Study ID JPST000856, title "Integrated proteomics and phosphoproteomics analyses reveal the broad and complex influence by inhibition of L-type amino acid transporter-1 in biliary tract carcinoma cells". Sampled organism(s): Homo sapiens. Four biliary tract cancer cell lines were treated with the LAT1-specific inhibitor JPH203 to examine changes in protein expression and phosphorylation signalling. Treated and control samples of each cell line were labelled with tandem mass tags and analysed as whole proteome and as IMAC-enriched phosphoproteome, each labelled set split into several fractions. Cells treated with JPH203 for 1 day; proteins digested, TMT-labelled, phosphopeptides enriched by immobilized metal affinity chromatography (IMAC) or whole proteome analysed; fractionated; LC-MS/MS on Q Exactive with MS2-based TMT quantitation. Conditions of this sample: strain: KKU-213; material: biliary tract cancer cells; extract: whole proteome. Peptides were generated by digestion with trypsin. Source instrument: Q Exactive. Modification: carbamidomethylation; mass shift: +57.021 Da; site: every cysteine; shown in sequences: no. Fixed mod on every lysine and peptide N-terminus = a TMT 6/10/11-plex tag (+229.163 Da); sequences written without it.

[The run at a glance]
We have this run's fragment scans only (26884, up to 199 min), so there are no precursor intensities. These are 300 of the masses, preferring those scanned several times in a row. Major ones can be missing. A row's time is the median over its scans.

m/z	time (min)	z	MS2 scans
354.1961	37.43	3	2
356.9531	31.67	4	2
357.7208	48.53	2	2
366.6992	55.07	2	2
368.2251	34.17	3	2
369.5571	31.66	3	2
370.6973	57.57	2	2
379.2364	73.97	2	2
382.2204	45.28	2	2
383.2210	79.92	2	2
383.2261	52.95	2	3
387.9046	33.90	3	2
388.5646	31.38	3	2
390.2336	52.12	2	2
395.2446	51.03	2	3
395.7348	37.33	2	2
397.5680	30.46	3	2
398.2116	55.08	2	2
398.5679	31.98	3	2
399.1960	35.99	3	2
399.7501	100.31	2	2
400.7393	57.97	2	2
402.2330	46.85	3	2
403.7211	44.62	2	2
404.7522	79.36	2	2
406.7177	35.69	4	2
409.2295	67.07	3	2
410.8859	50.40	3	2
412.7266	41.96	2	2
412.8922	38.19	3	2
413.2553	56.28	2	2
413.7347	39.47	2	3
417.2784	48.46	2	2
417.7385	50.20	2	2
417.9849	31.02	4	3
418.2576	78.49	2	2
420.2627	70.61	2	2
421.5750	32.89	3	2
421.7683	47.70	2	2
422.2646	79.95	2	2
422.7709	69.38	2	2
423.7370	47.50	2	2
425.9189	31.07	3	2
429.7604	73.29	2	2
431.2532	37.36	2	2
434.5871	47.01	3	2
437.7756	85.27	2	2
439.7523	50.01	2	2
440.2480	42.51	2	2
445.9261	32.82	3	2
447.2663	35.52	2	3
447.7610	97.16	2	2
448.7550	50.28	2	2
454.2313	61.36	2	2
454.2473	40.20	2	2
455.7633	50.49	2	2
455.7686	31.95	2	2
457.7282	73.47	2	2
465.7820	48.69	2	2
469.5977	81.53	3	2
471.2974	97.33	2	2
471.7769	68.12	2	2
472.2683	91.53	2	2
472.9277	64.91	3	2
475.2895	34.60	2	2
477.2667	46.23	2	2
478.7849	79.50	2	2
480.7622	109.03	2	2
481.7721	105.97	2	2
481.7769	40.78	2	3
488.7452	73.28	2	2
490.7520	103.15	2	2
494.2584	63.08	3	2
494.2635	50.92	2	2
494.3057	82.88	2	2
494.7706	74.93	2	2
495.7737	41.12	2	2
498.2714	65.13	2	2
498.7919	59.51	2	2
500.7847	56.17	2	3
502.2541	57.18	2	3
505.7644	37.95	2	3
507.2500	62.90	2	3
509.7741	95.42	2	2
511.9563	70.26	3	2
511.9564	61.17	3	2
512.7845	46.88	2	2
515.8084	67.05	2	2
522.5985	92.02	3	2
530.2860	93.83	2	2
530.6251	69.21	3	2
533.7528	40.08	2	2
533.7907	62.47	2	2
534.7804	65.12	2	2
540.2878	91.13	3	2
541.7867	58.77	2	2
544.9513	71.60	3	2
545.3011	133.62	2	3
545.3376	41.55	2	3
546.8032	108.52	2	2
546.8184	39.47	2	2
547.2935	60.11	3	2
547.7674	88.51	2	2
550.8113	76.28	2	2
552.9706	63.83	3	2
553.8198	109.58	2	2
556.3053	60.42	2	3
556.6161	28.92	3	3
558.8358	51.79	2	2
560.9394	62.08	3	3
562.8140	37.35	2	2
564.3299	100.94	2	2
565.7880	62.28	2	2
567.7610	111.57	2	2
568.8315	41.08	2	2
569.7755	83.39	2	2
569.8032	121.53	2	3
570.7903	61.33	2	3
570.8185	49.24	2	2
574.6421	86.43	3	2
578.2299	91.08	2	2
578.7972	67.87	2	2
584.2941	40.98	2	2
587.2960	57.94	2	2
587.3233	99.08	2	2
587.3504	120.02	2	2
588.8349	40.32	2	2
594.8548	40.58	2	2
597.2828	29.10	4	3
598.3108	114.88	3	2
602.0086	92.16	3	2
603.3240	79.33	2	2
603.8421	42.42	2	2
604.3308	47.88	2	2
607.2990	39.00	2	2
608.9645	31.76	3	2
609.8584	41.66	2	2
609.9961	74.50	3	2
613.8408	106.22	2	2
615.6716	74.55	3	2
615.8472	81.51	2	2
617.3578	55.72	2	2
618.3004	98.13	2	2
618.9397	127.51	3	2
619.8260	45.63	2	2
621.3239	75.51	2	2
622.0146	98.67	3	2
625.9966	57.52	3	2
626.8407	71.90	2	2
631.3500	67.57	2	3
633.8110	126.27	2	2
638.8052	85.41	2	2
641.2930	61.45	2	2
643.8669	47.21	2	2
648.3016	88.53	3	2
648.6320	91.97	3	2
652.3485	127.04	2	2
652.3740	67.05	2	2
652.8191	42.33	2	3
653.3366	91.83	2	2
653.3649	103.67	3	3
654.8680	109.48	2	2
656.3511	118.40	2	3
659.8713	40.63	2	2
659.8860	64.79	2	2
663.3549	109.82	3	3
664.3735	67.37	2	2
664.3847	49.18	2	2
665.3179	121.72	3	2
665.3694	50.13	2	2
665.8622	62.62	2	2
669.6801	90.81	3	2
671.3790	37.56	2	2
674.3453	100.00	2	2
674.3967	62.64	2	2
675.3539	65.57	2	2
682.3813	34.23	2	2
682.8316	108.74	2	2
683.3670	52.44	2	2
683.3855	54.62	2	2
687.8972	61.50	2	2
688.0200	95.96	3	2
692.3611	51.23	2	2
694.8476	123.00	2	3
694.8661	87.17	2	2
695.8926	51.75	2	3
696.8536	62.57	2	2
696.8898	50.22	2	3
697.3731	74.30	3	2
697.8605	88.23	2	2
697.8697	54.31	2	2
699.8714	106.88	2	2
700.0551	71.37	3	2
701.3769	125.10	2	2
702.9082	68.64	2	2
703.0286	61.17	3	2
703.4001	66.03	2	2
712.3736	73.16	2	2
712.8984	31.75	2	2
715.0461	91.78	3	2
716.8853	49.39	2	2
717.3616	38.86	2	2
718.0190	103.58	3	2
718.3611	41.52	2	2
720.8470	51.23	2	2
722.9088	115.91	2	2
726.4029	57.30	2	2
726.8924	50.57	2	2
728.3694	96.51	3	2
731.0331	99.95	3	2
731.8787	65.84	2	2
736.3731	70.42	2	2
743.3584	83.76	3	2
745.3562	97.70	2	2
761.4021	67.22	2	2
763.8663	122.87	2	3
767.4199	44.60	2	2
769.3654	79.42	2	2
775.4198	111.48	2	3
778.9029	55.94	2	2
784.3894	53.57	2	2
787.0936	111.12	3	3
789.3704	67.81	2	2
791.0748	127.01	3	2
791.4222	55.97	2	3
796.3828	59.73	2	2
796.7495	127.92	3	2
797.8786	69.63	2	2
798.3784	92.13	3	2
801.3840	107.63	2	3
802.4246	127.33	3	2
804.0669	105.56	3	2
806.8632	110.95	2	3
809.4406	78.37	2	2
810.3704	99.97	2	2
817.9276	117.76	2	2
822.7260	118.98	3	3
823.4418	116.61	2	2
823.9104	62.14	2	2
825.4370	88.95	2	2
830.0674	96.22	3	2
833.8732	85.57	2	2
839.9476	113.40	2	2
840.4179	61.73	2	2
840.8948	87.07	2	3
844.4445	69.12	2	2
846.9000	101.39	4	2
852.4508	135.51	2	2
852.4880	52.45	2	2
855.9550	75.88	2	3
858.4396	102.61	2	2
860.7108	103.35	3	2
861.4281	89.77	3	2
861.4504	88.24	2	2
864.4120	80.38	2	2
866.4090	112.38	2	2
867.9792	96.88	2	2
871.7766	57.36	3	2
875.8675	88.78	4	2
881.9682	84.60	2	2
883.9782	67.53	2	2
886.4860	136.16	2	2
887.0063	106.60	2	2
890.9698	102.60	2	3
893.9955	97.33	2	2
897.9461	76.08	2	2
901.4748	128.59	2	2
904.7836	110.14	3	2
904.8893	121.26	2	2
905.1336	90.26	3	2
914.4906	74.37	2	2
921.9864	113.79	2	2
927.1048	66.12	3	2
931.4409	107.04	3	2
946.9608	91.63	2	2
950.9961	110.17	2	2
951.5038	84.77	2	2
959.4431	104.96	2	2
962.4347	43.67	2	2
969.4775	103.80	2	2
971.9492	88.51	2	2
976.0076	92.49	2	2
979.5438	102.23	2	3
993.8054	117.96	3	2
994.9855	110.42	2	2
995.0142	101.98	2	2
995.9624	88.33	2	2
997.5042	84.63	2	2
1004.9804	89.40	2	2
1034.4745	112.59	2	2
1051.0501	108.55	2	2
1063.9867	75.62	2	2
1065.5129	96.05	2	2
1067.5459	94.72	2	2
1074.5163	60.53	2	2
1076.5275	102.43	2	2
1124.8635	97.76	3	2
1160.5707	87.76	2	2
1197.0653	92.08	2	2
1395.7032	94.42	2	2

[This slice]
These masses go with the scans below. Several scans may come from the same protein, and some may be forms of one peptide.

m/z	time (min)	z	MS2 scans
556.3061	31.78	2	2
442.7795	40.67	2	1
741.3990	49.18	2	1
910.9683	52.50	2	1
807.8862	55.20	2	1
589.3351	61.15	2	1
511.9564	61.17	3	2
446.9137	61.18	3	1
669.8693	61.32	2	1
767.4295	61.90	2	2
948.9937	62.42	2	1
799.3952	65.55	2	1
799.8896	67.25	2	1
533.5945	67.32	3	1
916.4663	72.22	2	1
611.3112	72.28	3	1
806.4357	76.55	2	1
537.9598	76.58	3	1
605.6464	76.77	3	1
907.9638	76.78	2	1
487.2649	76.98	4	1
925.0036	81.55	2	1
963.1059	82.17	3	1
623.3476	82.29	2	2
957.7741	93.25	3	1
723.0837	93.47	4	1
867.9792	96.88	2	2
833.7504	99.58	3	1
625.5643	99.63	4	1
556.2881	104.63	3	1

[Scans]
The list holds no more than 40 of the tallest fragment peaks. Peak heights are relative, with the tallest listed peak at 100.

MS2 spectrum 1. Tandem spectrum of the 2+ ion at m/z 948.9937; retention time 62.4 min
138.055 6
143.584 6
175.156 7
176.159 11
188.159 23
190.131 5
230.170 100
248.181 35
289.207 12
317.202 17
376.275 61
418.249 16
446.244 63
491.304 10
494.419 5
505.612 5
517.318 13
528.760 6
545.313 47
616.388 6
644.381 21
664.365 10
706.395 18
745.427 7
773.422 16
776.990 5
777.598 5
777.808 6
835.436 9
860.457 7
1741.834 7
Matched peaks:
| m/z | ion |
|---|---|
| 376.28 | y1 |
| 491.30 | y2 |
| 706.40 | y4 |
| 835.44 | y5 |
| 317.20 | b1 |
| 446.24 | b2 |
| 545.31 | b3 |
| 644.38 | b4 |
| 773.42 | b5 |
| 860.46 | b6 |
| 289.21 | a1 |
| 418.25 | a2 |
| 517.32 | a3 |
| 616.39 | a4 |
| 745.43 | a5 |
| 230.17 | tag ion |
Proposed peptide: SEVVESTTESQDK
How sure: secure, 99%

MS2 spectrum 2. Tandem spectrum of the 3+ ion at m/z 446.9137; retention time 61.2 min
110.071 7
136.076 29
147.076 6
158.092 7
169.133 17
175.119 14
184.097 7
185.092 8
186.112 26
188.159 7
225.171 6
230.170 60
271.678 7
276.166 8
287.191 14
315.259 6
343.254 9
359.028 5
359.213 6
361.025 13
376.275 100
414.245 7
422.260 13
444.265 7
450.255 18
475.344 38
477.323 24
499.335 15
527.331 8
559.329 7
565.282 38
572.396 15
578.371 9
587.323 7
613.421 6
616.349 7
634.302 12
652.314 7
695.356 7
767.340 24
Matched peaks:
| m/z | ion |
|---|---|
| 376.28 | y1 |
| 475.34 | y2 |
| 572.40 | y3 |
| 287.19 | b1 |
| 450.26 | b2 |
| 565.28 | b3 |
| 652.31 | b4 |
| 767.34 | b5 |
| 634.30 | b4-H2O |
| 422.26 | a2 |
| 136.08 | imm(Y) |
| 230.17 | tag ion |
Proposed peptide: GYDSDPVK
How sure: secure, 99%

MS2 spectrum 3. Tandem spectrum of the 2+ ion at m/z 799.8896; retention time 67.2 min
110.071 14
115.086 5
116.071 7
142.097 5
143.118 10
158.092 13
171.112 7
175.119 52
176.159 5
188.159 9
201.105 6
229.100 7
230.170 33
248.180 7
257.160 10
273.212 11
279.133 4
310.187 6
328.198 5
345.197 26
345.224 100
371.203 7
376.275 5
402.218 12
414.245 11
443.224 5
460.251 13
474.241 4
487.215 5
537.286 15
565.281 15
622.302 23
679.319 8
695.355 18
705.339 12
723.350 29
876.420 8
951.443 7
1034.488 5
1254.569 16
Matched peaks:
| m/z | ion |
|---|---|
| 175.12 | y1 |
| 345.22 | y3 |
| 460.25 | y4 |
| 876.42 | y8 |
| 1034.49 | y10 |
| 345.20 | b1 |
| 402.22 | b2 |
| 565.28 | b3 |
| 622.30 | b4 |
| 723.35 | b5 |
| 951.44 | b7 |
| 158.09 | y1-NH3 |
| 257.16 | y2-NH3 |
| 328.20 | y3-NH3 |
| 443.22 | y4-NH3 |
| 705.34 | b5-H2O |
| 537.29 | a3 |
| 695.36 | a5 |
| 143.12 | internal-AV-CO |
| 171.11 | internal-AV |
| 201.11 | internal-PM-CO |
| 229.10 | internal-PM |
| 230.17 | tag ion |
Proposed peptide: N(deam)GYGTPMTSN(deam)AVR
How sure: secure, 99%

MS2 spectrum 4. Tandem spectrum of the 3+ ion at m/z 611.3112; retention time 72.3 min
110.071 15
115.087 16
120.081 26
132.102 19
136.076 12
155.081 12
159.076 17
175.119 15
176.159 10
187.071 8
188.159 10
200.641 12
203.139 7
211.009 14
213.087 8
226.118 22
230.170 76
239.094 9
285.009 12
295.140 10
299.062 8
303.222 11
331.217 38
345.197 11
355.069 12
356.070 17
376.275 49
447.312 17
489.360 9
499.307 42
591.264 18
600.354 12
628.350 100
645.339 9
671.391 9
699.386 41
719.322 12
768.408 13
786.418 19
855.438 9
Matched peaks:
| m/z | ion |
|---|---|
| 132.10 | y1 |
| 203.14 | y2 |
| 331.22 | b1 |
| 499.31 | b3 |
| 628.35 | b4 |
| 699.39 | b5 |
| 786.42 | b6 |
| 768.41 | b6-H2O |
| 855.44 | b7-H2O |
| 303.22 | a1 |
| 600.35 | a4 |
| 671.39 | a5 |
| 230.17 | tag ion |
Proposed peptide: TPAEASSTGQTGPQSAL
How sure: probable, 90%

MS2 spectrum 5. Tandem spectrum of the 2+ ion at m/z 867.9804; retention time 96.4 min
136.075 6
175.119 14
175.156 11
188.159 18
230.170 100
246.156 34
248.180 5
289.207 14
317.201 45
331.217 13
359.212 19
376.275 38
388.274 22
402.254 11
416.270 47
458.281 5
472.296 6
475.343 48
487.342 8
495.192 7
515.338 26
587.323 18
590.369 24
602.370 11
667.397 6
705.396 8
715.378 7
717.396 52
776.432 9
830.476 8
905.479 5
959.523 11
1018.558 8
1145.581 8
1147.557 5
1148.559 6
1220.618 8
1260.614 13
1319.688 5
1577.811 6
Matched peaks:
| m/z | ion |
|---|---|
| 376.28 | y1 |
| 475.34 | y2 |
| 590.37 | y3 |
| 705.40 | y4 |
| 776.43 | y5 |
| 905.48 | y6 |
| 1018.56 | y7 |
| 1220.62 | y9 |
| 1319.69 | y10 |
| 317.20 | b1 |
| 416.27 | b2 |
| 515.34 | b3 |
| 602.37 | b4 |
| 717.40 | b5 |
| 830.48 | b6 |
| 959.52 | b7 |
| 1145.58 | b9 |
| 1260.61 | b10 |
| 289.21 | a1 |
| 388.27 | a2 |
| 487.34 | a3 |
| 230.17 | tag ion |
Proposed peptide: SVVSDLEADDVK
How sure: secure, 99%

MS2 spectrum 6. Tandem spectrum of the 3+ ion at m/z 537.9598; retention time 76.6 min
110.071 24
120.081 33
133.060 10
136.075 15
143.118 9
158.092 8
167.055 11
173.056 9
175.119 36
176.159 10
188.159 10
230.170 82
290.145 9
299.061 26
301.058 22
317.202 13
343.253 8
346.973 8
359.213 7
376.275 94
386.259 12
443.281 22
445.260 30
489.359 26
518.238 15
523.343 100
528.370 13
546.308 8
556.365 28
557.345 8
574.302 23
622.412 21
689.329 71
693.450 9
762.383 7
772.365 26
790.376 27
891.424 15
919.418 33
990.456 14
Matched peaks:
| m/z | ion |
|---|---|
| 376.28 | y1 |
| 523.34 | y2 |
| 622.41 | y3 |
| 693.45 | y4 |
| 317.20 | b1 |
| 445.26 | b2 |
| 574.30 | b3 |
| 689.33 | b4 |
| 790.38 | b5 |
| 919.42 | b6 |
| 990.46 | b7 |
| 772.37 | b5-H2O |
| 546.31 | a3 |
| 762.38 | a5 |
| 891.42 | a6 |
| 120.08 | imm(F) |
| 230.17 | tag ion |
Proposed peptide: SQEDTEAVFK
How sure: secure, 99%

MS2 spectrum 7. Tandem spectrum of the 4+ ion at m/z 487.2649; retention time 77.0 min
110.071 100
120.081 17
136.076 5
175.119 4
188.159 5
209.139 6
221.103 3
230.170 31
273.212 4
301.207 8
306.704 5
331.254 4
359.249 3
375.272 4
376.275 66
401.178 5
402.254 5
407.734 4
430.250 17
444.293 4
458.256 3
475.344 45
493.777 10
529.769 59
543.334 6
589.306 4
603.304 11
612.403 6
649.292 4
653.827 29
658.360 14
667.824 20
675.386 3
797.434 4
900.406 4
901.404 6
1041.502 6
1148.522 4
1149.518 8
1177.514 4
Matched peaks:
| m/z | ion |
|---|---|
| 376.28 | y1 |
| 475.34 | y2 |
| 612.40 | y3 |
| 306.70 | y3++ |
| 301.21 | b1 |
| 430.25 | b2 |
| 543.33 | b3 |
| 658.36 | b4 |
| 407.73 | b5++ |
| 529.77 | b7++ |
| 603.30 | b8++ |
| 667.82 | b9++ |
| 359.25 | y1-NH3 |
| 797.43 | b5-NH3 |
| 1041.50 | b7-NH3 |
| 273.21 | a1 |
| 402.25 | a2 |
| 401.18 | internal-DRE |
| 110.07 | imm(H) |
| 120.08 | imm(F) |
| 230.17 | tag ion |
Proposed peptide: AELDREDFEHVK
How sure: secure, 99%

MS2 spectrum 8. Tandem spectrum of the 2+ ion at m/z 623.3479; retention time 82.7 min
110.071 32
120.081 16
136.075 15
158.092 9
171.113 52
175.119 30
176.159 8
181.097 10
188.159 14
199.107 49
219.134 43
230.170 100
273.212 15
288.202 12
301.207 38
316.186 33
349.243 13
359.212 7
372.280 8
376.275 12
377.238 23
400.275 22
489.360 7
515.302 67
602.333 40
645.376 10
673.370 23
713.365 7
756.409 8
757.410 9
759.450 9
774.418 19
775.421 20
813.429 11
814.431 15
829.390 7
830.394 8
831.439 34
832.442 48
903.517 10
Matched peaks:
| m/z | ion |
|---|---|
| 219.13 | y2 |
| 316.19 | y3 |
| 301.21 | b1 |
| 400.28 | b2 |
| 515.30 | b3 |
| 602.33 | b4 |
| 673.37 | b5 |
| 774.42 | b6 |
| 831.44 | b7 |
| 829.39 | y9-NH3 |
| 756.41 | b6-H2O |
| 813.43 | b7-H2O |
| 273.21 | a1 |
| 372.28 | a2 |
| 645.38 | a5 |
| 171.11 | internal-PT-CO |
| 181.10 | internal-PT-H2O |
| 199.11 | internal-PT |
| 230.17 | tag ion |
Proposed peptide: AVN(deam)SATGVPTV
How sure: secure, 99%

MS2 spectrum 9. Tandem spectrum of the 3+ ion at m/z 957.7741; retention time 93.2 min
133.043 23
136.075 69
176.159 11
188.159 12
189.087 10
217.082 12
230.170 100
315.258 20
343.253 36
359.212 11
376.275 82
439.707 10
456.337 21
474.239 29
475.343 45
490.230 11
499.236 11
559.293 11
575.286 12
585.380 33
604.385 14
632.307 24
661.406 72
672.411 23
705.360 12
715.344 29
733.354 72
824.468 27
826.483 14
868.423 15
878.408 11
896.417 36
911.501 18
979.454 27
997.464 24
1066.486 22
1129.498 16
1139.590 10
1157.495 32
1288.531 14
Matched peaks:
| m/z | ion |
|---|---|
| 376.28 | y1 |
| 475.34 | y2 |
| 604.39 | y3 |
| 661.41 | y4 |
| 824.47 | y5 |
| 911.50 | y6 |
| 1139.59 | y9 |
| 359.21 | b1 |
| 474.24 | b2 |
| 575.29 | b3 |
| 632.31 | b4 |
| 733.35 | b5 |
| 896.42 | b6 |
| 997.46 | b7 |
| 1157.50 | b8 |
| 1288.53 | b9 |
| 715.34 | b5-H2O |
| 878.41 | b6-H2O |
| 979.45 | b7-H2O |
| 705.36 | a5 |
| 868.42 | a6 |
| 1129.50 | a8 |
| 189.09 | internal-DT-CO |
| 217.08 | internal-DT |
| 133.04 | imm(C(cam)) |
| 136.08 | imm(Y) |
| 230.17 | tag ion |
Proposed peptide: EDTGTYTCMVSEEGGNSYGEVK
How sure: secure, 99%

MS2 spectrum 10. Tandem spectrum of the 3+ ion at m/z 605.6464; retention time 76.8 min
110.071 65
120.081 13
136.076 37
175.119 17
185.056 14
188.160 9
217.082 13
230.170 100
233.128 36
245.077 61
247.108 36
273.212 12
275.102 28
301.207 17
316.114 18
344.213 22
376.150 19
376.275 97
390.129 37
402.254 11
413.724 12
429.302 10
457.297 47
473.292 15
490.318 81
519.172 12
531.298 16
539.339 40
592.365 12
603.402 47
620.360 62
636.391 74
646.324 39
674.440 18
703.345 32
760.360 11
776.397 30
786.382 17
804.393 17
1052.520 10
Matched peaks:
| m/z | ion |
|---|---|
| 376.28 | y1 |
| 539.34 | y2 |
| 636.39 | y3 |
| 301.21 | b1 |
| 402.25 | b2 |
| 531.30 | b3 |
| 646.32 | b4 |
| 703.35 | b5 |
| 804.39 | b6 |
| 786.38 | b6-H2O |
| 273.21 | a1 |
| 776.40 | a6 |
| 376.15 | internal-PYD |
| 136.08 | imm(Y) |
| 230.17 | tag ion |
Proposed peptide: ATEDGTPYDPYK
How sure: secure, 99%

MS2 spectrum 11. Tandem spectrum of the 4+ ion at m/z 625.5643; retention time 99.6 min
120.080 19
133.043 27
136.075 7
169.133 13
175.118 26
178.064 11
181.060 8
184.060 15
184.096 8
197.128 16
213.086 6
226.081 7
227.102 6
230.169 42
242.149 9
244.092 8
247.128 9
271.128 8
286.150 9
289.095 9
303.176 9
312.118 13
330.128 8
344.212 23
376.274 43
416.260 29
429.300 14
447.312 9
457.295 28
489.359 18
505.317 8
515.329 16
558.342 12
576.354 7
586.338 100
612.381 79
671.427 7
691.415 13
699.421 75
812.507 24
Matched peaks:
| m/z | ion |
|---|---|
| 175.12 | y1 |
| 303.18 | y2 |
| 416.26 | y3 |
| 515.33 | y4 |
| 612.38 | y5 |
| 344.21 | b1 |
| 457.30 | b2 |
| 586.34 | b3 |
| 699.42 | b4 |
| 812.51 | b5 |
| 286.15 | y2-NH3 |
| 429.30 | a2 |
| 558.34 | a3 |
| 671.43 | a4 |
| 169.13 | internal-PV-CO |
| 197.13 | internal-PV |
| 213.09 | internal-DP |
| 226.08 | internal-EN-H2O |
| 242.15 | internal-LQ |
| 244.09 | internal-EN |
| 289.10 | internal-CQ |
| 133.04 | imm(C(cam)) |
| 230.17 | tag ion |
Proposed peptide: NIELICQENEGENDPVLQR
How sure: secure, 99%

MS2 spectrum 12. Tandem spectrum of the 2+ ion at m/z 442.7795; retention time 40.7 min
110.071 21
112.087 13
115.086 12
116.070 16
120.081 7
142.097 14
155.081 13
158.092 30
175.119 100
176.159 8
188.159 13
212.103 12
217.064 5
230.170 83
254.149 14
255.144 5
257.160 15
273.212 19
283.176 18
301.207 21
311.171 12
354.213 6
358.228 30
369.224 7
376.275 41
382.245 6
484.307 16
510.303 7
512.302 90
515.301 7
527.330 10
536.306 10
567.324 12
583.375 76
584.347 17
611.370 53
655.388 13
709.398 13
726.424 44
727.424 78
Matched peaks:
| m/z | ion |
|---|---|
| 175.12 | y1 |
| 527.33 | y5 |
| 584.35 | y6 |
| 301.21 | b1 |
| 358.23 | b2 |
| 512.30 | b4 |
| 611.37 | b5 |
| 158.09 | y1-NH3 |
| 257.16 | y2-NH3 |
| 510.30 | y5-NH3 |
| 567.32 | y6-NH3 |
| 273.21 | a1 |
| 484.31 | a4 |
| 583.38 | a5 |
| 155.08 | internal-GP |
| 212.10 | internal-GPG |
| 254.15 | internal-PGV |
| 311.17 | internal-GPGV |
| 112.09 | imm(R-NH3) |
| 230.17 | tag ion |
Proposed peptide: AGPGVVR
How sure: secure, 99%

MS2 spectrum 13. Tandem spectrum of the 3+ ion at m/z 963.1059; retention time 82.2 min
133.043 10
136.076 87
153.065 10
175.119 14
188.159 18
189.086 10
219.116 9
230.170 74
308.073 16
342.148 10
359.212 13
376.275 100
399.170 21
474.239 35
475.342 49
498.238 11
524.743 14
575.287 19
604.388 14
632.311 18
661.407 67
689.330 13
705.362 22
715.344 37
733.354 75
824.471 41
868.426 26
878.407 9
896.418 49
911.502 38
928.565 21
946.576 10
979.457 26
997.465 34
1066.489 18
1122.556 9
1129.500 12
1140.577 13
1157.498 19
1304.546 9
Against scan 9, the neutral mass is about 16.00 Da heavier. Recurring here: scan 9's b7, b8, y1, y2, y3, y4, y5 and y6.
Matched peaks:
| m/z | ion |
|---|---|
| 376.28 | y1 |
| 475.34 | y2 |
| 604.39 | y3 |
| 661.41 | y4 |
| 824.47 | y5 |
| 911.50 | y6 |
| 359.21 | b1 |
| 474.24 | b2 |
| 575.29 | b3 |
| 632.31 | b4 |
| 733.35 | b5 |
| 896.42 | b6 |
| 997.47 | b7 |
| 1157.50 | b8 |
| 1122.56 | y9-NH3 |
| 715.34 | b5-H2O |
| 878.41 | b6-H2O |
| 979.46 | b7-H2O |
| 705.36 | a5 |
| 868.43 | a6 |
| 1129.50 | a8 |
| 308.07 | internal-CM(ox) |
| 133.04 | imm(C(cam)) |
| 136.08 | imm(Y) |
| 230.17 | tag ion |
Proposed peptide: EDTGTYTCM(ox)VSEEGGNSYGEVK
How sure: secure, 99%

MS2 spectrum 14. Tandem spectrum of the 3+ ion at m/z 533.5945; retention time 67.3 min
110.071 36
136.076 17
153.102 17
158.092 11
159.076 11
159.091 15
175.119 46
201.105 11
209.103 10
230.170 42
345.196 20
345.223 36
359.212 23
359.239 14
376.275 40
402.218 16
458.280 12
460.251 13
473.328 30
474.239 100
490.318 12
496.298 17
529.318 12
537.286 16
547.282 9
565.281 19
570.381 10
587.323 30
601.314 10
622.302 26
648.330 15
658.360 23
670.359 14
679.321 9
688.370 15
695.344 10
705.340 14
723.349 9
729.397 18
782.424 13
Same neutral mass as scan 3, in a different charge state and at about the same time. Recurring here: scan 3's b1, b2, b3, b4, b5, y1, y3 and y4.
Matched peaks:
| m/z | ion |
|---|---|
| 175.12 | y1 |
| 345.22 | y3 |
| 460.25 | y4 |
| 547.28 | y5 |
| 648.33 | y6 |
| 345.20 | b1 |
| 402.22 | b2 |
| 565.28 | b3 |
| 622.30 | b4 |
| 723.35 | b5 |
| 158.09 | y1-NH3 |
| 705.34 | b5-H2O |
| 537.29 | a3 |
| 136.08 | imm(Y) |
| 230.17 | tag ion |
Proposed peptide: N(deam)GYGTPMTSN(deam)AVR
How sure: secure, 99%

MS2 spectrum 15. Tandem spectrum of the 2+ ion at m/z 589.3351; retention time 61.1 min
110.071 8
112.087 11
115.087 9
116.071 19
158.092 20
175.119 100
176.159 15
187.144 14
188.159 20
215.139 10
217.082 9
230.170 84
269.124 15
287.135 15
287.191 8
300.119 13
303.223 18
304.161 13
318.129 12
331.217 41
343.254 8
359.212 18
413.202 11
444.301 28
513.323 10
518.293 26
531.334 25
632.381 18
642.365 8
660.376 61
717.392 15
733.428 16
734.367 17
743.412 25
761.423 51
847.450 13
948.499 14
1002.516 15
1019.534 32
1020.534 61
Matched peaks:
| m/z | ion |
|---|---|
| 175.12 | y1 |
| 304.16 | y2 |
| 518.29 | y4 |
| 734.37 | y6 |
| 847.45 | y7 |
| 331.22 | b1 |
| 444.30 | b2 |
| 531.33 | b3 |
| 660.38 | b4 |
| 761.42 | b5 |
| 158.09 | y1-NH3 |
| 287.14 | y2-NH3 |
| 513.32 | b3-H2O |
| 642.37 | b4-H2O |
| 743.41 | b5-H2O |
| 303.22 | a1 |
| 632.38 | a4 |
| 733.43 | a5 |
| 187.14 | internal-TI-CO |
| 215.14 | internal-TI |
| 217.08 | internal-SE |
| 300.12 | internal-SET-H2O |
| 318.13 | internal-SET |
| 112.09 | imm(R-NH3) |
| 230.17 | tag ion |
Proposed peptide: TISETIER
How sure: secure, 99%

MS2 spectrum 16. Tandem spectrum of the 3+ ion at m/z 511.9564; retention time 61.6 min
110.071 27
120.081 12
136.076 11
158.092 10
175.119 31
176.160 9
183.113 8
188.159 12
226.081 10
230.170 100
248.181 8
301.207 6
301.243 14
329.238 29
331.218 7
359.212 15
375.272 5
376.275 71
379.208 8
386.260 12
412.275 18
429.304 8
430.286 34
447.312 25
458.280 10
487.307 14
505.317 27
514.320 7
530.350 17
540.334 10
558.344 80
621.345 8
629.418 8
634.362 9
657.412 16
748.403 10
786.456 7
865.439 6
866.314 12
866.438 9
Matched peaks:
| m/z | ion |
|---|---|
| 376.28 | y1 |
| 505.32 | y2 |
| 634.36 | y3 |
| 748.40 | y4 |
| 329.24 | b1 |
| 430.29 | b2 |
| 558.34 | b3 |
| 657.41 | b4 |
| 786.46 | b5 |
| 487.31 | y2-H2O |
| 412.28 | b2-H2O |
| 540.33 | b3-H2O |
| 301.24 | a1 |
| 530.35 | a3 |
| 629.42 | a4 |
| 230.17 | tag ion |
Proposed peptide: VTQVENEEK
How sure: secure, 99%

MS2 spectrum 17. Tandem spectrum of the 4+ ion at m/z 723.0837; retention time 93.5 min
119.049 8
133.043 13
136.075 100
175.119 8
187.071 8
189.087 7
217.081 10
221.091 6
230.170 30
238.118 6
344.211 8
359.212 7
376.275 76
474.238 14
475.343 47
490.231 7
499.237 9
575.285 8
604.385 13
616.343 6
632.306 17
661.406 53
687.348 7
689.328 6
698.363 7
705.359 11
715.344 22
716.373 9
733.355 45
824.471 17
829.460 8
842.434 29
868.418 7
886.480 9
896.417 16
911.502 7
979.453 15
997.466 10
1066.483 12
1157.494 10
Matched peaks:
| m/z | ion |
|---|---|
| 376.28 | y1 |
| 475.34 | y2 |
| 604.39 | y3 |
| 661.41 | y4 |
| 824.47 | y5 |
| 911.50 | y6 |
| 359.21 | b1 |
| 474.24 | b2 |
| 575.29 | b3 |
| 632.31 | b4 |
| 733.36 | b5 |
| 896.42 | b6 |
| 997.47 | b7 |
| 1157.49 | b8 |
| 715.34 | b5-H2O |
| 979.45 | b7-H2O |
| 705.36 | a5 |
| 868.42 | a6 |
| 187.07 | internal-EG |
| 189.09 | internal-DT-CO |
| 217.08 | internal-DT |
| 221.09 | internal-YG |
| 133.04 | imm(C(cam)) |
| 136.08 | imm(Y) |
| 230.17 | tag ion |
Proposed peptide: EDTGTYTCM(ox)VSEEGGNSYGEVK at M+2
How sure: secure, 98%

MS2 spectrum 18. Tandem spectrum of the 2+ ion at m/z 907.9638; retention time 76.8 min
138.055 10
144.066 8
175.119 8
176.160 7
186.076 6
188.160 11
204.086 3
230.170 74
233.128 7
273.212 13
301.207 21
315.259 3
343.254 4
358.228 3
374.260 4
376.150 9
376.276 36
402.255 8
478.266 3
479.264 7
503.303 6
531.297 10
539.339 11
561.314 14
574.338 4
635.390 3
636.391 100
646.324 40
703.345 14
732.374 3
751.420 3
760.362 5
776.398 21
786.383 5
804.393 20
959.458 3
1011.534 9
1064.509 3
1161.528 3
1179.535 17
The same neutral mass as scan 10, in a different charge state and at about the same time. Recurring here: that scan's b2, b3, b4, b5, b6, y1, y2 and y3.
Matched peaks:
| m/z | ion |
|---|---|
| 376.28 | y1 |
| 539.34 | y2 |
| 636.39 | y3 |
| 751.42 | y4 |
| 1011.53 | y6 |
| 301.21 | b1 |
| 402.26 | b2 |
| 531.30 | b3 |
| 646.32 | b4 |
| 703.35 | b5 |
| 804.39 | b6 |
| 1064.51 | b8 |
| 1179.54 | b9 |
| 786.38 | b6-H2O |
| 1161.53 | b9-H2O |
| 273.21 | a1 |
| 374.26 | a2 |
| 503.30 | a3 |
| 776.40 | a6 |
| 376.15 | internal-PYD |
| 230.17 | tag ion |
Proposed peptide: ATEDGTPYDPYK
How sure: secure, 99%

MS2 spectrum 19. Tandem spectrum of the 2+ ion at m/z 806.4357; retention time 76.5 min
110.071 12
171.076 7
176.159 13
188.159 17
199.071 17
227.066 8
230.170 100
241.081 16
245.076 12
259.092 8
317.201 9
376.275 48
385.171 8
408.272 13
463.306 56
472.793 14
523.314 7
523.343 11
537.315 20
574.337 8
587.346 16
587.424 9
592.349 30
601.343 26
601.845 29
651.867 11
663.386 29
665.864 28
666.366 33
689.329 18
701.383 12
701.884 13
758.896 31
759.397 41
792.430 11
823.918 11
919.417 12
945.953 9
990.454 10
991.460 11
The same neutral mass as scan 6, at another charge and at about the same time. Recurring here: scan 6's b1, b4, b6, b7, y1 and y2.
Matched peaks:
| m/z | ion |
|---|---|
| 376.28 | y1 |
| 523.34 | y2 |
| 317.20 | b1 |
| 689.33 | b4 |
| 919.42 | b6 |
| 990.45 | b7 |
| 230.17 | tag ion |
| 991.46 | b7 M+1 |
Proposed peptide: SQEDTEAVFK
How sure: probable, 90%

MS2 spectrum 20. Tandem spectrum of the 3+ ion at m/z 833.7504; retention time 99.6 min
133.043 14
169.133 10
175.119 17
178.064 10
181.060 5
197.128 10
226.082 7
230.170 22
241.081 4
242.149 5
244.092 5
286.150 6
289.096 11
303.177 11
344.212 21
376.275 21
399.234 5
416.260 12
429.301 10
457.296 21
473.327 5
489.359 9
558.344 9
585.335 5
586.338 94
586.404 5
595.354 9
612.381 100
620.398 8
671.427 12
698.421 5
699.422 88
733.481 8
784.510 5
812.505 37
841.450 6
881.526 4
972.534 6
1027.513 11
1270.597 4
The same neutral mass as scan 11, at another charge and at about the same time. The peaks in common include scan 11's b2, b3, b4, b5, y1, y2, y3 and y5.
Matched peaks:
| m/z | ion |
|---|---|
| 175.12 | y1 |
| 303.18 | y2 |
| 416.26 | y3 |
| 612.38 | y5 |
| 841.45 | y7 |
| 1027.51 | y9 |
| 1270.60 | y11 |
| 344.21 | b1 |
| 457.30 | b2 |
| 586.34 | b3 |
| 699.42 | b4 |
| 812.51 | b5 |
| 972.53 | b6 |
| 286.15 | y2-NH3 |
| 399.23 | y3-NH3 |
| 595.35 | y5-NH3 |
| 429.30 | a2 |
| 558.34 | a3 |
| 671.43 | a4 |
| 784.51 | a5 |
| 169.13 | internal-PV-CO |
| 197.13 | internal-PV |
| 226.08 | internal-EN-H2O |
| 242.15 | internal-LQ |
| 244.09 | internal-EN |
| 289.10 | internal-CQ |
| 133.04 | imm(C(cam)) |
| 230.17 | tag ion |
Proposed peptide: NIELICQENEGENDPVLQR
How sure: secure, 99%

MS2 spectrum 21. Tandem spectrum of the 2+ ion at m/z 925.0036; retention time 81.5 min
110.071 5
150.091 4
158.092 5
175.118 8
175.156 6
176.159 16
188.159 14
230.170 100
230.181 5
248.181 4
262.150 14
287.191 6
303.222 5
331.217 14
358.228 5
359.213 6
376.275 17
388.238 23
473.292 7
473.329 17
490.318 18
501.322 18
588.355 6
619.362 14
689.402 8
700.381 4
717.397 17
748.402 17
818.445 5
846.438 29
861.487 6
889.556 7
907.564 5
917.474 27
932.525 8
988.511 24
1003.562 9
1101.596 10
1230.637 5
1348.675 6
Matched peaks:
| m/z | ion |
|---|---|
| 376.28 | y1 |
| 490.32 | y2 |
| 619.36 | y3 |
| 748.40 | y4 |
| 861.49 | y5 |
| 932.53 | y6 |
| 1003.56 | y7 |
| 1348.68 | y10 |
| 331.22 | b1 |
| 388.24 | b2 |
| 501.32 | b3 |
| 588.36 | b4 |
| 717.40 | b5 |
| 846.44 | b6 |
| 917.47 | b7 |
| 988.51 | b8 |
| 1101.60 | b9 |
| 1230.64 | b10 |
| 473.29 | y2-NH3 |
| 303.22 | a1 |
| 473.33 | a3 |
| 689.40 | a5 |
| 818.45 | a6 |
| 230.17 | tag ion |
Proposed peptide: TGISEEAAIEENK
How sure: secure, 99%

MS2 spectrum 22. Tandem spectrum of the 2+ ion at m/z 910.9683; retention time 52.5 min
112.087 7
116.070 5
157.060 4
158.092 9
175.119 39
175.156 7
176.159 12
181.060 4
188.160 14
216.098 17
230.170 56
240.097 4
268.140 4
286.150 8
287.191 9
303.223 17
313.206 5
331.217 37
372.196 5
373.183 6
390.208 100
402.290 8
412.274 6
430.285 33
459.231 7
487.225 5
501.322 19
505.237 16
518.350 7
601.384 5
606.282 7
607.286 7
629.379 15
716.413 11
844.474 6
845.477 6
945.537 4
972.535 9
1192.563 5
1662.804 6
Matched peaks:
| m/z | ion |
|---|---|
| 175.12 | y1 |
| 390.21 | y3 |
| 505.24 | y4 |
| 606.28 | y5 |
| 331.22 | b1 |
| 430.29 | b2 |
| 501.32 | b3 |
| 629.38 | b4 |
| 716.41 | b5 |
| 844.47 | b6 |
| 972.54 | b7 |
| 158.09 | y1-NH3 |
| 286.15 | y2-NH3 |
| 372.20 | y3-H2O |
| 373.18 | y3-NH3 |
| 487.23 | y4-H2O |
| 412.27 | b2-H2O |
| 303.22 | a1 |
| 402.29 | a2 |
| 601.38 | a4 |
| 216.10 | internal-QS |
| 112.09 | imm(R-NH3) |
| 230.17 | tag ion |
| 607.29 | y5 M+1 |
| 845.48 | b6 M+1 |
Proposed peptide: TVAQSQQLETN(deam)SQR at M+1
How sure: probable, 90%

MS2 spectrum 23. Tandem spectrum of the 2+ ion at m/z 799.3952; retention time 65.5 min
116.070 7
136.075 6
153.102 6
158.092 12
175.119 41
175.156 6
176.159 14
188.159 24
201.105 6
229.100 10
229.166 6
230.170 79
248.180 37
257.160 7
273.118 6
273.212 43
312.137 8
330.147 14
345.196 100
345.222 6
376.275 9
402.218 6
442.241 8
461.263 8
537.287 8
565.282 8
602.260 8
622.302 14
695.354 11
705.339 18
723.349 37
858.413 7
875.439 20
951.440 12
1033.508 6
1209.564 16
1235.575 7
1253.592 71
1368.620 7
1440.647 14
Against scan 14, this peptide measures about 0.99 Da lighter. The peaks in common include that scan's b1, b2, b3, b4, b5, y1 and y3.
Matched peaks:
| m/z | ion |
|---|---|
| 175.12 | y1 |
| 345.22 | y3 |
| 875.44 | y8 |
| 1033.51 | y10 |
| 345.20 | b1 |
| 402.22 | b2 |
| 565.28 | b3 |
| 622.30 | b4 |
| 723.35 | b5 |
| 951.44 | b7 |
| 158.09 | y1-NH3 |
| 257.16 | y2-NH3 |
| 442.24 | y4-NH3 |
| 858.41 | y8-NH3 |
| 705.34 | b5-H2O |
| 537.29 | a3 |
| 695.35 | a5 |
| 201.11 | internal-PM-CO |
| 229.10 | internal-PM |
| 273.12 | internal-SNA |
| 312.14 | internal-TPM-H2O |
| 330.15 | internal-TPM |
| 602.26 | internal-PMTSNA |
| 136.08 | imm(Y) |
| 230.17 | tag ion |
Proposed peptide: N(deam)GYGTPMTSNAVR
How sure: secure, 99%

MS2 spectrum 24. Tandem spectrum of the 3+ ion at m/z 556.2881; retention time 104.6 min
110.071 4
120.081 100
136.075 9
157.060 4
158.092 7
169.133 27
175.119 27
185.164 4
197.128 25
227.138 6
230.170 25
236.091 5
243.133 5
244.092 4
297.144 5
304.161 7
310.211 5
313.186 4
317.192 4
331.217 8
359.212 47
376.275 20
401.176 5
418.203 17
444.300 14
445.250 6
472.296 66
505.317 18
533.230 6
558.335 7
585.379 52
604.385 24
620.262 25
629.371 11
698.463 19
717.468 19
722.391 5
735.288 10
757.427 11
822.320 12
Matched peaks:
| m/z | ion |
|---|---|
| 175.12 | y1 |
| 304.16 | y2 |
| 418.20 | y3 |
| 533.23 | y4 |
| 620.26 | y5 |
| 735.29 | y6 |
| 822.32 | y7 |
| 359.21 | b1 |
| 472.30 | b2 |
| 585.38 | b3 |
| 698.46 | b4 |
| 158.09 | y1-NH3 |
| 401.18 | y3-NH3 |
| 331.22 | a1 |
| 444.30 | a2 |
| 244.09 | internal-NE |
| 120.08 | imm(F) |
| 230.17 | tag ion |
Proposed peptide: ELILFSN(deam)SDNER
How sure: secure, 99%

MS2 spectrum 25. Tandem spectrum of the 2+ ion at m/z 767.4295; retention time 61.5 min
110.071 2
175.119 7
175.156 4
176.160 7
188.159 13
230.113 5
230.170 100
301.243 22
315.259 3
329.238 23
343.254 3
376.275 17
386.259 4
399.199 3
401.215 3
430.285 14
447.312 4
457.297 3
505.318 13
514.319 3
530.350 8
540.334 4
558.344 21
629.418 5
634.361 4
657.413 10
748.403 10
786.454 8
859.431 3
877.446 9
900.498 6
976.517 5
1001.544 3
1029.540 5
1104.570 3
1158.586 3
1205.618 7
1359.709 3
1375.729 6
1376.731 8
The same neutral mass as scan 16, at another charge and at about the same time. Shared peaks include that scan's b2, b3, b4, b5, y1, y2, y3 and y4.
Matched peaks:
| m/z | ion |
|---|---|
| 376.28 | y1 |
| 505.32 | y2 |
| 634.36 | y3 |
| 748.40 | y4 |
| 877.45 | y5 |
| 976.52 | y6 |
| 1104.57 | y7 |
| 1205.62 | y8 |
| 329.24 | b1 |
| 430.29 | b2 |
| 558.34 | b3 |
| 657.41 | b4 |
| 786.45 | b5 |
| 900.50 | b6 |
| 1029.54 | b7 |
| 1158.59 | b8 |
| 859.43 | y5-H2O |
| 540.33 | b3-H2O |
| 301.24 | a1 |
| 530.35 | a3 |
| 629.42 | a4 |
| 1001.54 | a7 |
| 230.11 | internal-TQ |
| 230.17 | tag ion |
Proposed peptide: VTQVENEEK
How sure: secure, 99%

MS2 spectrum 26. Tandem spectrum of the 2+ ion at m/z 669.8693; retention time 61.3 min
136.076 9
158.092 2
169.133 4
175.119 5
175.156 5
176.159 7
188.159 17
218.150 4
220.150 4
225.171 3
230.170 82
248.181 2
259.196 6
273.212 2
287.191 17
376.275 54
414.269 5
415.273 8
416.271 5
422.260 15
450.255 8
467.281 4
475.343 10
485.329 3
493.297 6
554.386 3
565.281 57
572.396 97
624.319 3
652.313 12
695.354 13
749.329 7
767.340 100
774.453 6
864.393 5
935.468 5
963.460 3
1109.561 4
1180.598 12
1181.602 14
The same neutral mass as scan 2, in a different charge state and at about the same time. Shared peaks include scan 2's b1, b2, b3, b4, b5, y1, y2 and y3.
Matched peaks:
| m/z | ion |
|---|---|
| 376.28 | y1 |
| 475.34 | y2 |
| 572.40 | y3 |
| 774.45 | y5 |
| 287.19 | b1 |
| 450.26 | b2 |
| 565.28 | b3 |
| 652.31 | b4 |
| 767.34 | b5 |
| 864.39 | b6 |
| 963.46 | b7 |
| 554.39 | y3-H2O |
| 749.33 | b5-H2O |
| 259.20 | a1 |
| 422.26 | a2 |
| 624.32 | a4 |
| 935.47 | a7 |
| 136.08 | imm(Y) |
| 230.17 | tag ion |
Proposed peptide: GYDSDPVK
How sure: secure, 99%

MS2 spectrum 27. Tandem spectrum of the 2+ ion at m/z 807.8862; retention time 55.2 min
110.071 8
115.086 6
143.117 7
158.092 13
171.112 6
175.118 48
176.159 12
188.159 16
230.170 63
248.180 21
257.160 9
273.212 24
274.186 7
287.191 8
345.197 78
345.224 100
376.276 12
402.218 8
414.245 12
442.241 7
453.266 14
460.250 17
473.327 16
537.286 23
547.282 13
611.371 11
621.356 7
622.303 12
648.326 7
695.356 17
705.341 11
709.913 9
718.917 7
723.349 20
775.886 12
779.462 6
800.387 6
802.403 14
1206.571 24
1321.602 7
Against scan 3, the neutral mass is about 15.99 Da heavier. Recurring here: scan 3's b1, b2, b4, b5, y1, y3 and y4.
Matched peaks:
| m/z | ion |
|---|---|
| 175.12 | y1 |
| 274.19 | y2 |
| 345.22 | y3 |
| 460.25 | y4 |
| 547.28 | y5 |
| 648.33 | y6 |
| 345.20 | b1 |
| 402.22 | b2 |
| 622.30 | b4 |
| 723.35 | b5 |
| 158.09 | y1-NH3 |
| 257.16 | y2-NH3 |
| 442.24 | y4-H2O |
| 1206.57 | y12-CH4SO |
| 705.34 | b5-H2O |
| 537.29 | a3 |
| 695.36 | a5 |
| 775.89 | precursor-CH4SO++ |
| 143.12 | internal-AV-CO |
| 171.11 | internal-AV |
| 230.17 | tag ion |
Proposed peptide: N(deam)GYGTPM(ox)TSN(deam)AVR
How sure: probable, 95%

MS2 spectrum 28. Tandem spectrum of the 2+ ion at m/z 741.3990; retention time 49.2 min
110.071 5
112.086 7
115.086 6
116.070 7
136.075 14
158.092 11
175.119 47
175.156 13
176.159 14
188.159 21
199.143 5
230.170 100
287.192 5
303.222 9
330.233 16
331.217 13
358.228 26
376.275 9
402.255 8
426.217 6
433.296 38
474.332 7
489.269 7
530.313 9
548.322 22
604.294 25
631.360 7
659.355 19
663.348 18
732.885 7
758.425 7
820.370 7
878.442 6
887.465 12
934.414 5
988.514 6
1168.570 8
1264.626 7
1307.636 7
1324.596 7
Matched peaks:
| m/z | ion |
|---|---|
| 175.12 | y1 |
| 331.22 | b1 |
| 402.26 | b2 |
| 530.31 | b3 |
| 659.36 | b4 |
| 758.43 | b5 |
| 887.47 | b6 |
| 988.51 | b7 |
| 158.09 | y1-NH3 |
| 303.22 | a1 |
| 631.36 | a4 |
| 732.89 | precursor-NH3++ |
| 112.09 | imm(R-NH3) |
| 136.08 | imm(Y) |
| 230.17 | tag ion |
Proposed peptide: TAQEVETYRR
How sure: secure, 99%

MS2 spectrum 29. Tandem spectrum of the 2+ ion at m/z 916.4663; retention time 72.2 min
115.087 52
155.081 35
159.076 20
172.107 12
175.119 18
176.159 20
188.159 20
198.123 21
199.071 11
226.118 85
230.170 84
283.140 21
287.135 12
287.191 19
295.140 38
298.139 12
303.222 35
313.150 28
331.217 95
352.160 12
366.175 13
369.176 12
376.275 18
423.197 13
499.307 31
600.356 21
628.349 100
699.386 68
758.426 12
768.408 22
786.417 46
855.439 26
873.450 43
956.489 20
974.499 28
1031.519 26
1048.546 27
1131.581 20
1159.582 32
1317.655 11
The same neutral mass as scan 4, at another charge and at about the same time. Shared peaks include that scan's b1, b3, b4, b5 and b6.
Matched peaks:
| m/z | ion |
|---|---|
| 331.22 | b1 |
| 499.31 | b3 |
| 628.35 | b4 |
| 699.39 | b5 |
| 786.42 | b6 |
| 873.45 | b7 |
| 974.50 | b8 |
| 1031.52 | b9 |
| 1159.58 | b10 |
| 1317.66 | b12 |
| 768.41 | b6-H2O |
| 855.44 | b7-H2O |
| 956.49 | b8-H2O |
| 303.22 | a1 |
| 600.36 | a4 |
| 758.43 | a6 |
| 1131.58 | a10 |
| 155.08 | internal-GP |
| 159.08 | internal-AS |
| 198.12 | internal-PQ-CO |
| 226.12 | internal-PQ |
| 283.14 | internal-GPQ |
| 287.14 | internal-TGQ |
| 295.14 | internal-PQS-H2O |
| 298.14 | internal-PAE |
| 313.15 | internal-PQS |
| 369.18 | internal-PAEA |
| 230.17 | tag ion |
Proposed peptide: TPAEASSTGQTGPQSAL
How sure: secure, 99%

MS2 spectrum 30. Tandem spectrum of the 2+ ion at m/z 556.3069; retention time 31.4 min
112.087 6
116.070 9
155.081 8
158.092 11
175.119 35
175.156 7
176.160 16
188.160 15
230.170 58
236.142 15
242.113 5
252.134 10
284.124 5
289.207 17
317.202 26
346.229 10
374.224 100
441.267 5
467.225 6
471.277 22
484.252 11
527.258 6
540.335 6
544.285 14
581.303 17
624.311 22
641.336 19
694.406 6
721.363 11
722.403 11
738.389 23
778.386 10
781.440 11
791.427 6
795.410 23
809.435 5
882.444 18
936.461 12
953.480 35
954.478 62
Matched peaks:
| m/z | ion |
|---|---|
| 175.12 | y1 |
| 544.29 | y5 |
| 641.34 | y6 |
| 738.39 | y7 |
| 795.41 | y8 |
| 317.20 | b1 |
| 374.22 | b2 |
| 471.28 | b3 |
| 722.40 | b6 |
| 809.44 | b7 |
| 158.09 | y1-NH3 |
| 527.26 | y5-NH3 |
| 624.31 | y6-NH3 |
| 721.36 | y7-NH3 |
| 778.39 | y8-NH3 |
| 791.43 | b7-H2O |
| 289.21 | a1 |
| 346.23 | a2 |
| 694.41 | a6 |
| 781.44 | a7 |
| 155.08 | internal-GP |
| 242.11 | internal-PGS |
| 252.13 | internal-GPP |
| 467.23 | internal-PPGSQ |
| 112.09 | imm(R-NH3) |
| 230.17 | tag ion |
Proposed peptide: SGPPPGSQR
How sure: secure, 99%

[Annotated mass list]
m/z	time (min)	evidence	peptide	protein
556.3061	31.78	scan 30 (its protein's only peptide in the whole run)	SGPPPGSQR	NCBP2AS2 (rests on one peptide)
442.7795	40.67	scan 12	AGPGVVR	MAPRE1
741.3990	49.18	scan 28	TAQEVETYRR	DDX5
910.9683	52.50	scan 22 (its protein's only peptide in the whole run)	TVAQSQQLETN(deam)SQR at M+1	RFC3 (rests on one peptide)
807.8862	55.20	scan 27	N(deam)GYGTPM(ox)TSN(deam)AVR	F11R
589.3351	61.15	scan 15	TISETIER	TARS1
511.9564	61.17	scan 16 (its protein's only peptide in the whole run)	VTQVENEEK	NEMP1 (rests on one peptide)
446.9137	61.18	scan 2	GYDSDPVK	TOP2A
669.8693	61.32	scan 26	GYDSDPVK	TOP2A
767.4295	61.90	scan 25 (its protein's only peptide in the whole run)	VTQVENEEK	NEMP1 (rests on one peptide)
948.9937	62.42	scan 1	SEVVESTTESQDK	RIF1
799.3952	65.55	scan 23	N(deam)GYGTPMTSNAVR	F11R
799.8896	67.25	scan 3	N(deam)GYGTPMTSN(deam)AVR	F11R
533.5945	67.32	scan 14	N(deam)GYGTPMTSN(deam)AVR	F11R
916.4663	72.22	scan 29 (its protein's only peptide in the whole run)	TPAEASSTGQTGPQSAL	MRPS18B (rests on one peptide)
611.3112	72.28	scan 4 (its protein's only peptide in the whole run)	TPAEASSTGQTGPQSAL	MRPS18B (rests on one peptide)
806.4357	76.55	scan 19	SQEDTEAVFK	UTP6
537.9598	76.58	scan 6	SQEDTEAVFK	UTP6
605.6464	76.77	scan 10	ATEDGTPYDPYK	OSBP
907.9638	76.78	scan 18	ATEDGTPYDPYK	OSBP
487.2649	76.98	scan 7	AELDREDFEHVK	CDH1
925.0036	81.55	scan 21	TGISEEAAIEENK	RIF1
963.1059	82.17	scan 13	EDTGTYTCM(ox)VSEEGGNSYGEVK	F11R
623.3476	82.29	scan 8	AVN(deam)SATGVPTV	PABPC1 (or a close relative)
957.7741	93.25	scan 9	EDTGTYTCMVSEEGGNSYGEVK	F11R
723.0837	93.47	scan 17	EDTGTYTCM(ox)VSEEGGNSYGEVK at M+2	F11R
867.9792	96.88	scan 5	SVVSDLEADDVK	TOP2A
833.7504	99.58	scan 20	NIELICQENEGENDPVLQR	MAPRE1
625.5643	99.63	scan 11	NIELICQENEGENDPVLQR	MAPRE1
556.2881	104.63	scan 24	ELILFSN(deam)SDNER	TOP2A (or a close relative)

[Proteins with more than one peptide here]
- Scans 1 and 21: 2 peptides of Telomere-associated protein RIF1 (RIF1, Q5UIP0). These scans cover residues 1422-1434 and 1935-1947 of its 2472 residues.
- Scans 2, 5, 24 and 26: 3 peptides of DNA topoisomerase 2-alpha (TOP2A, P11388). These scans cover residues 702-713, 1081-1088 and 1374-1385 of its 1531 residues. 1 of the peptides could also come from a close relative.
- Scans 3, 9, 13, 14, 17, 23 and 27: 2 peptides of Junctional adhesion molecule A (F11R, Q9Y624). These scans cover residues 102-123 and 216-228 of its 299 residues.
- Scans 11, 12 and 20: 2 peptides of Microtubule-associated protein RP/EB family member 1 (MAPRE1, Q15691). These scans cover residues 175-181 and 223-241 of its 268 residues.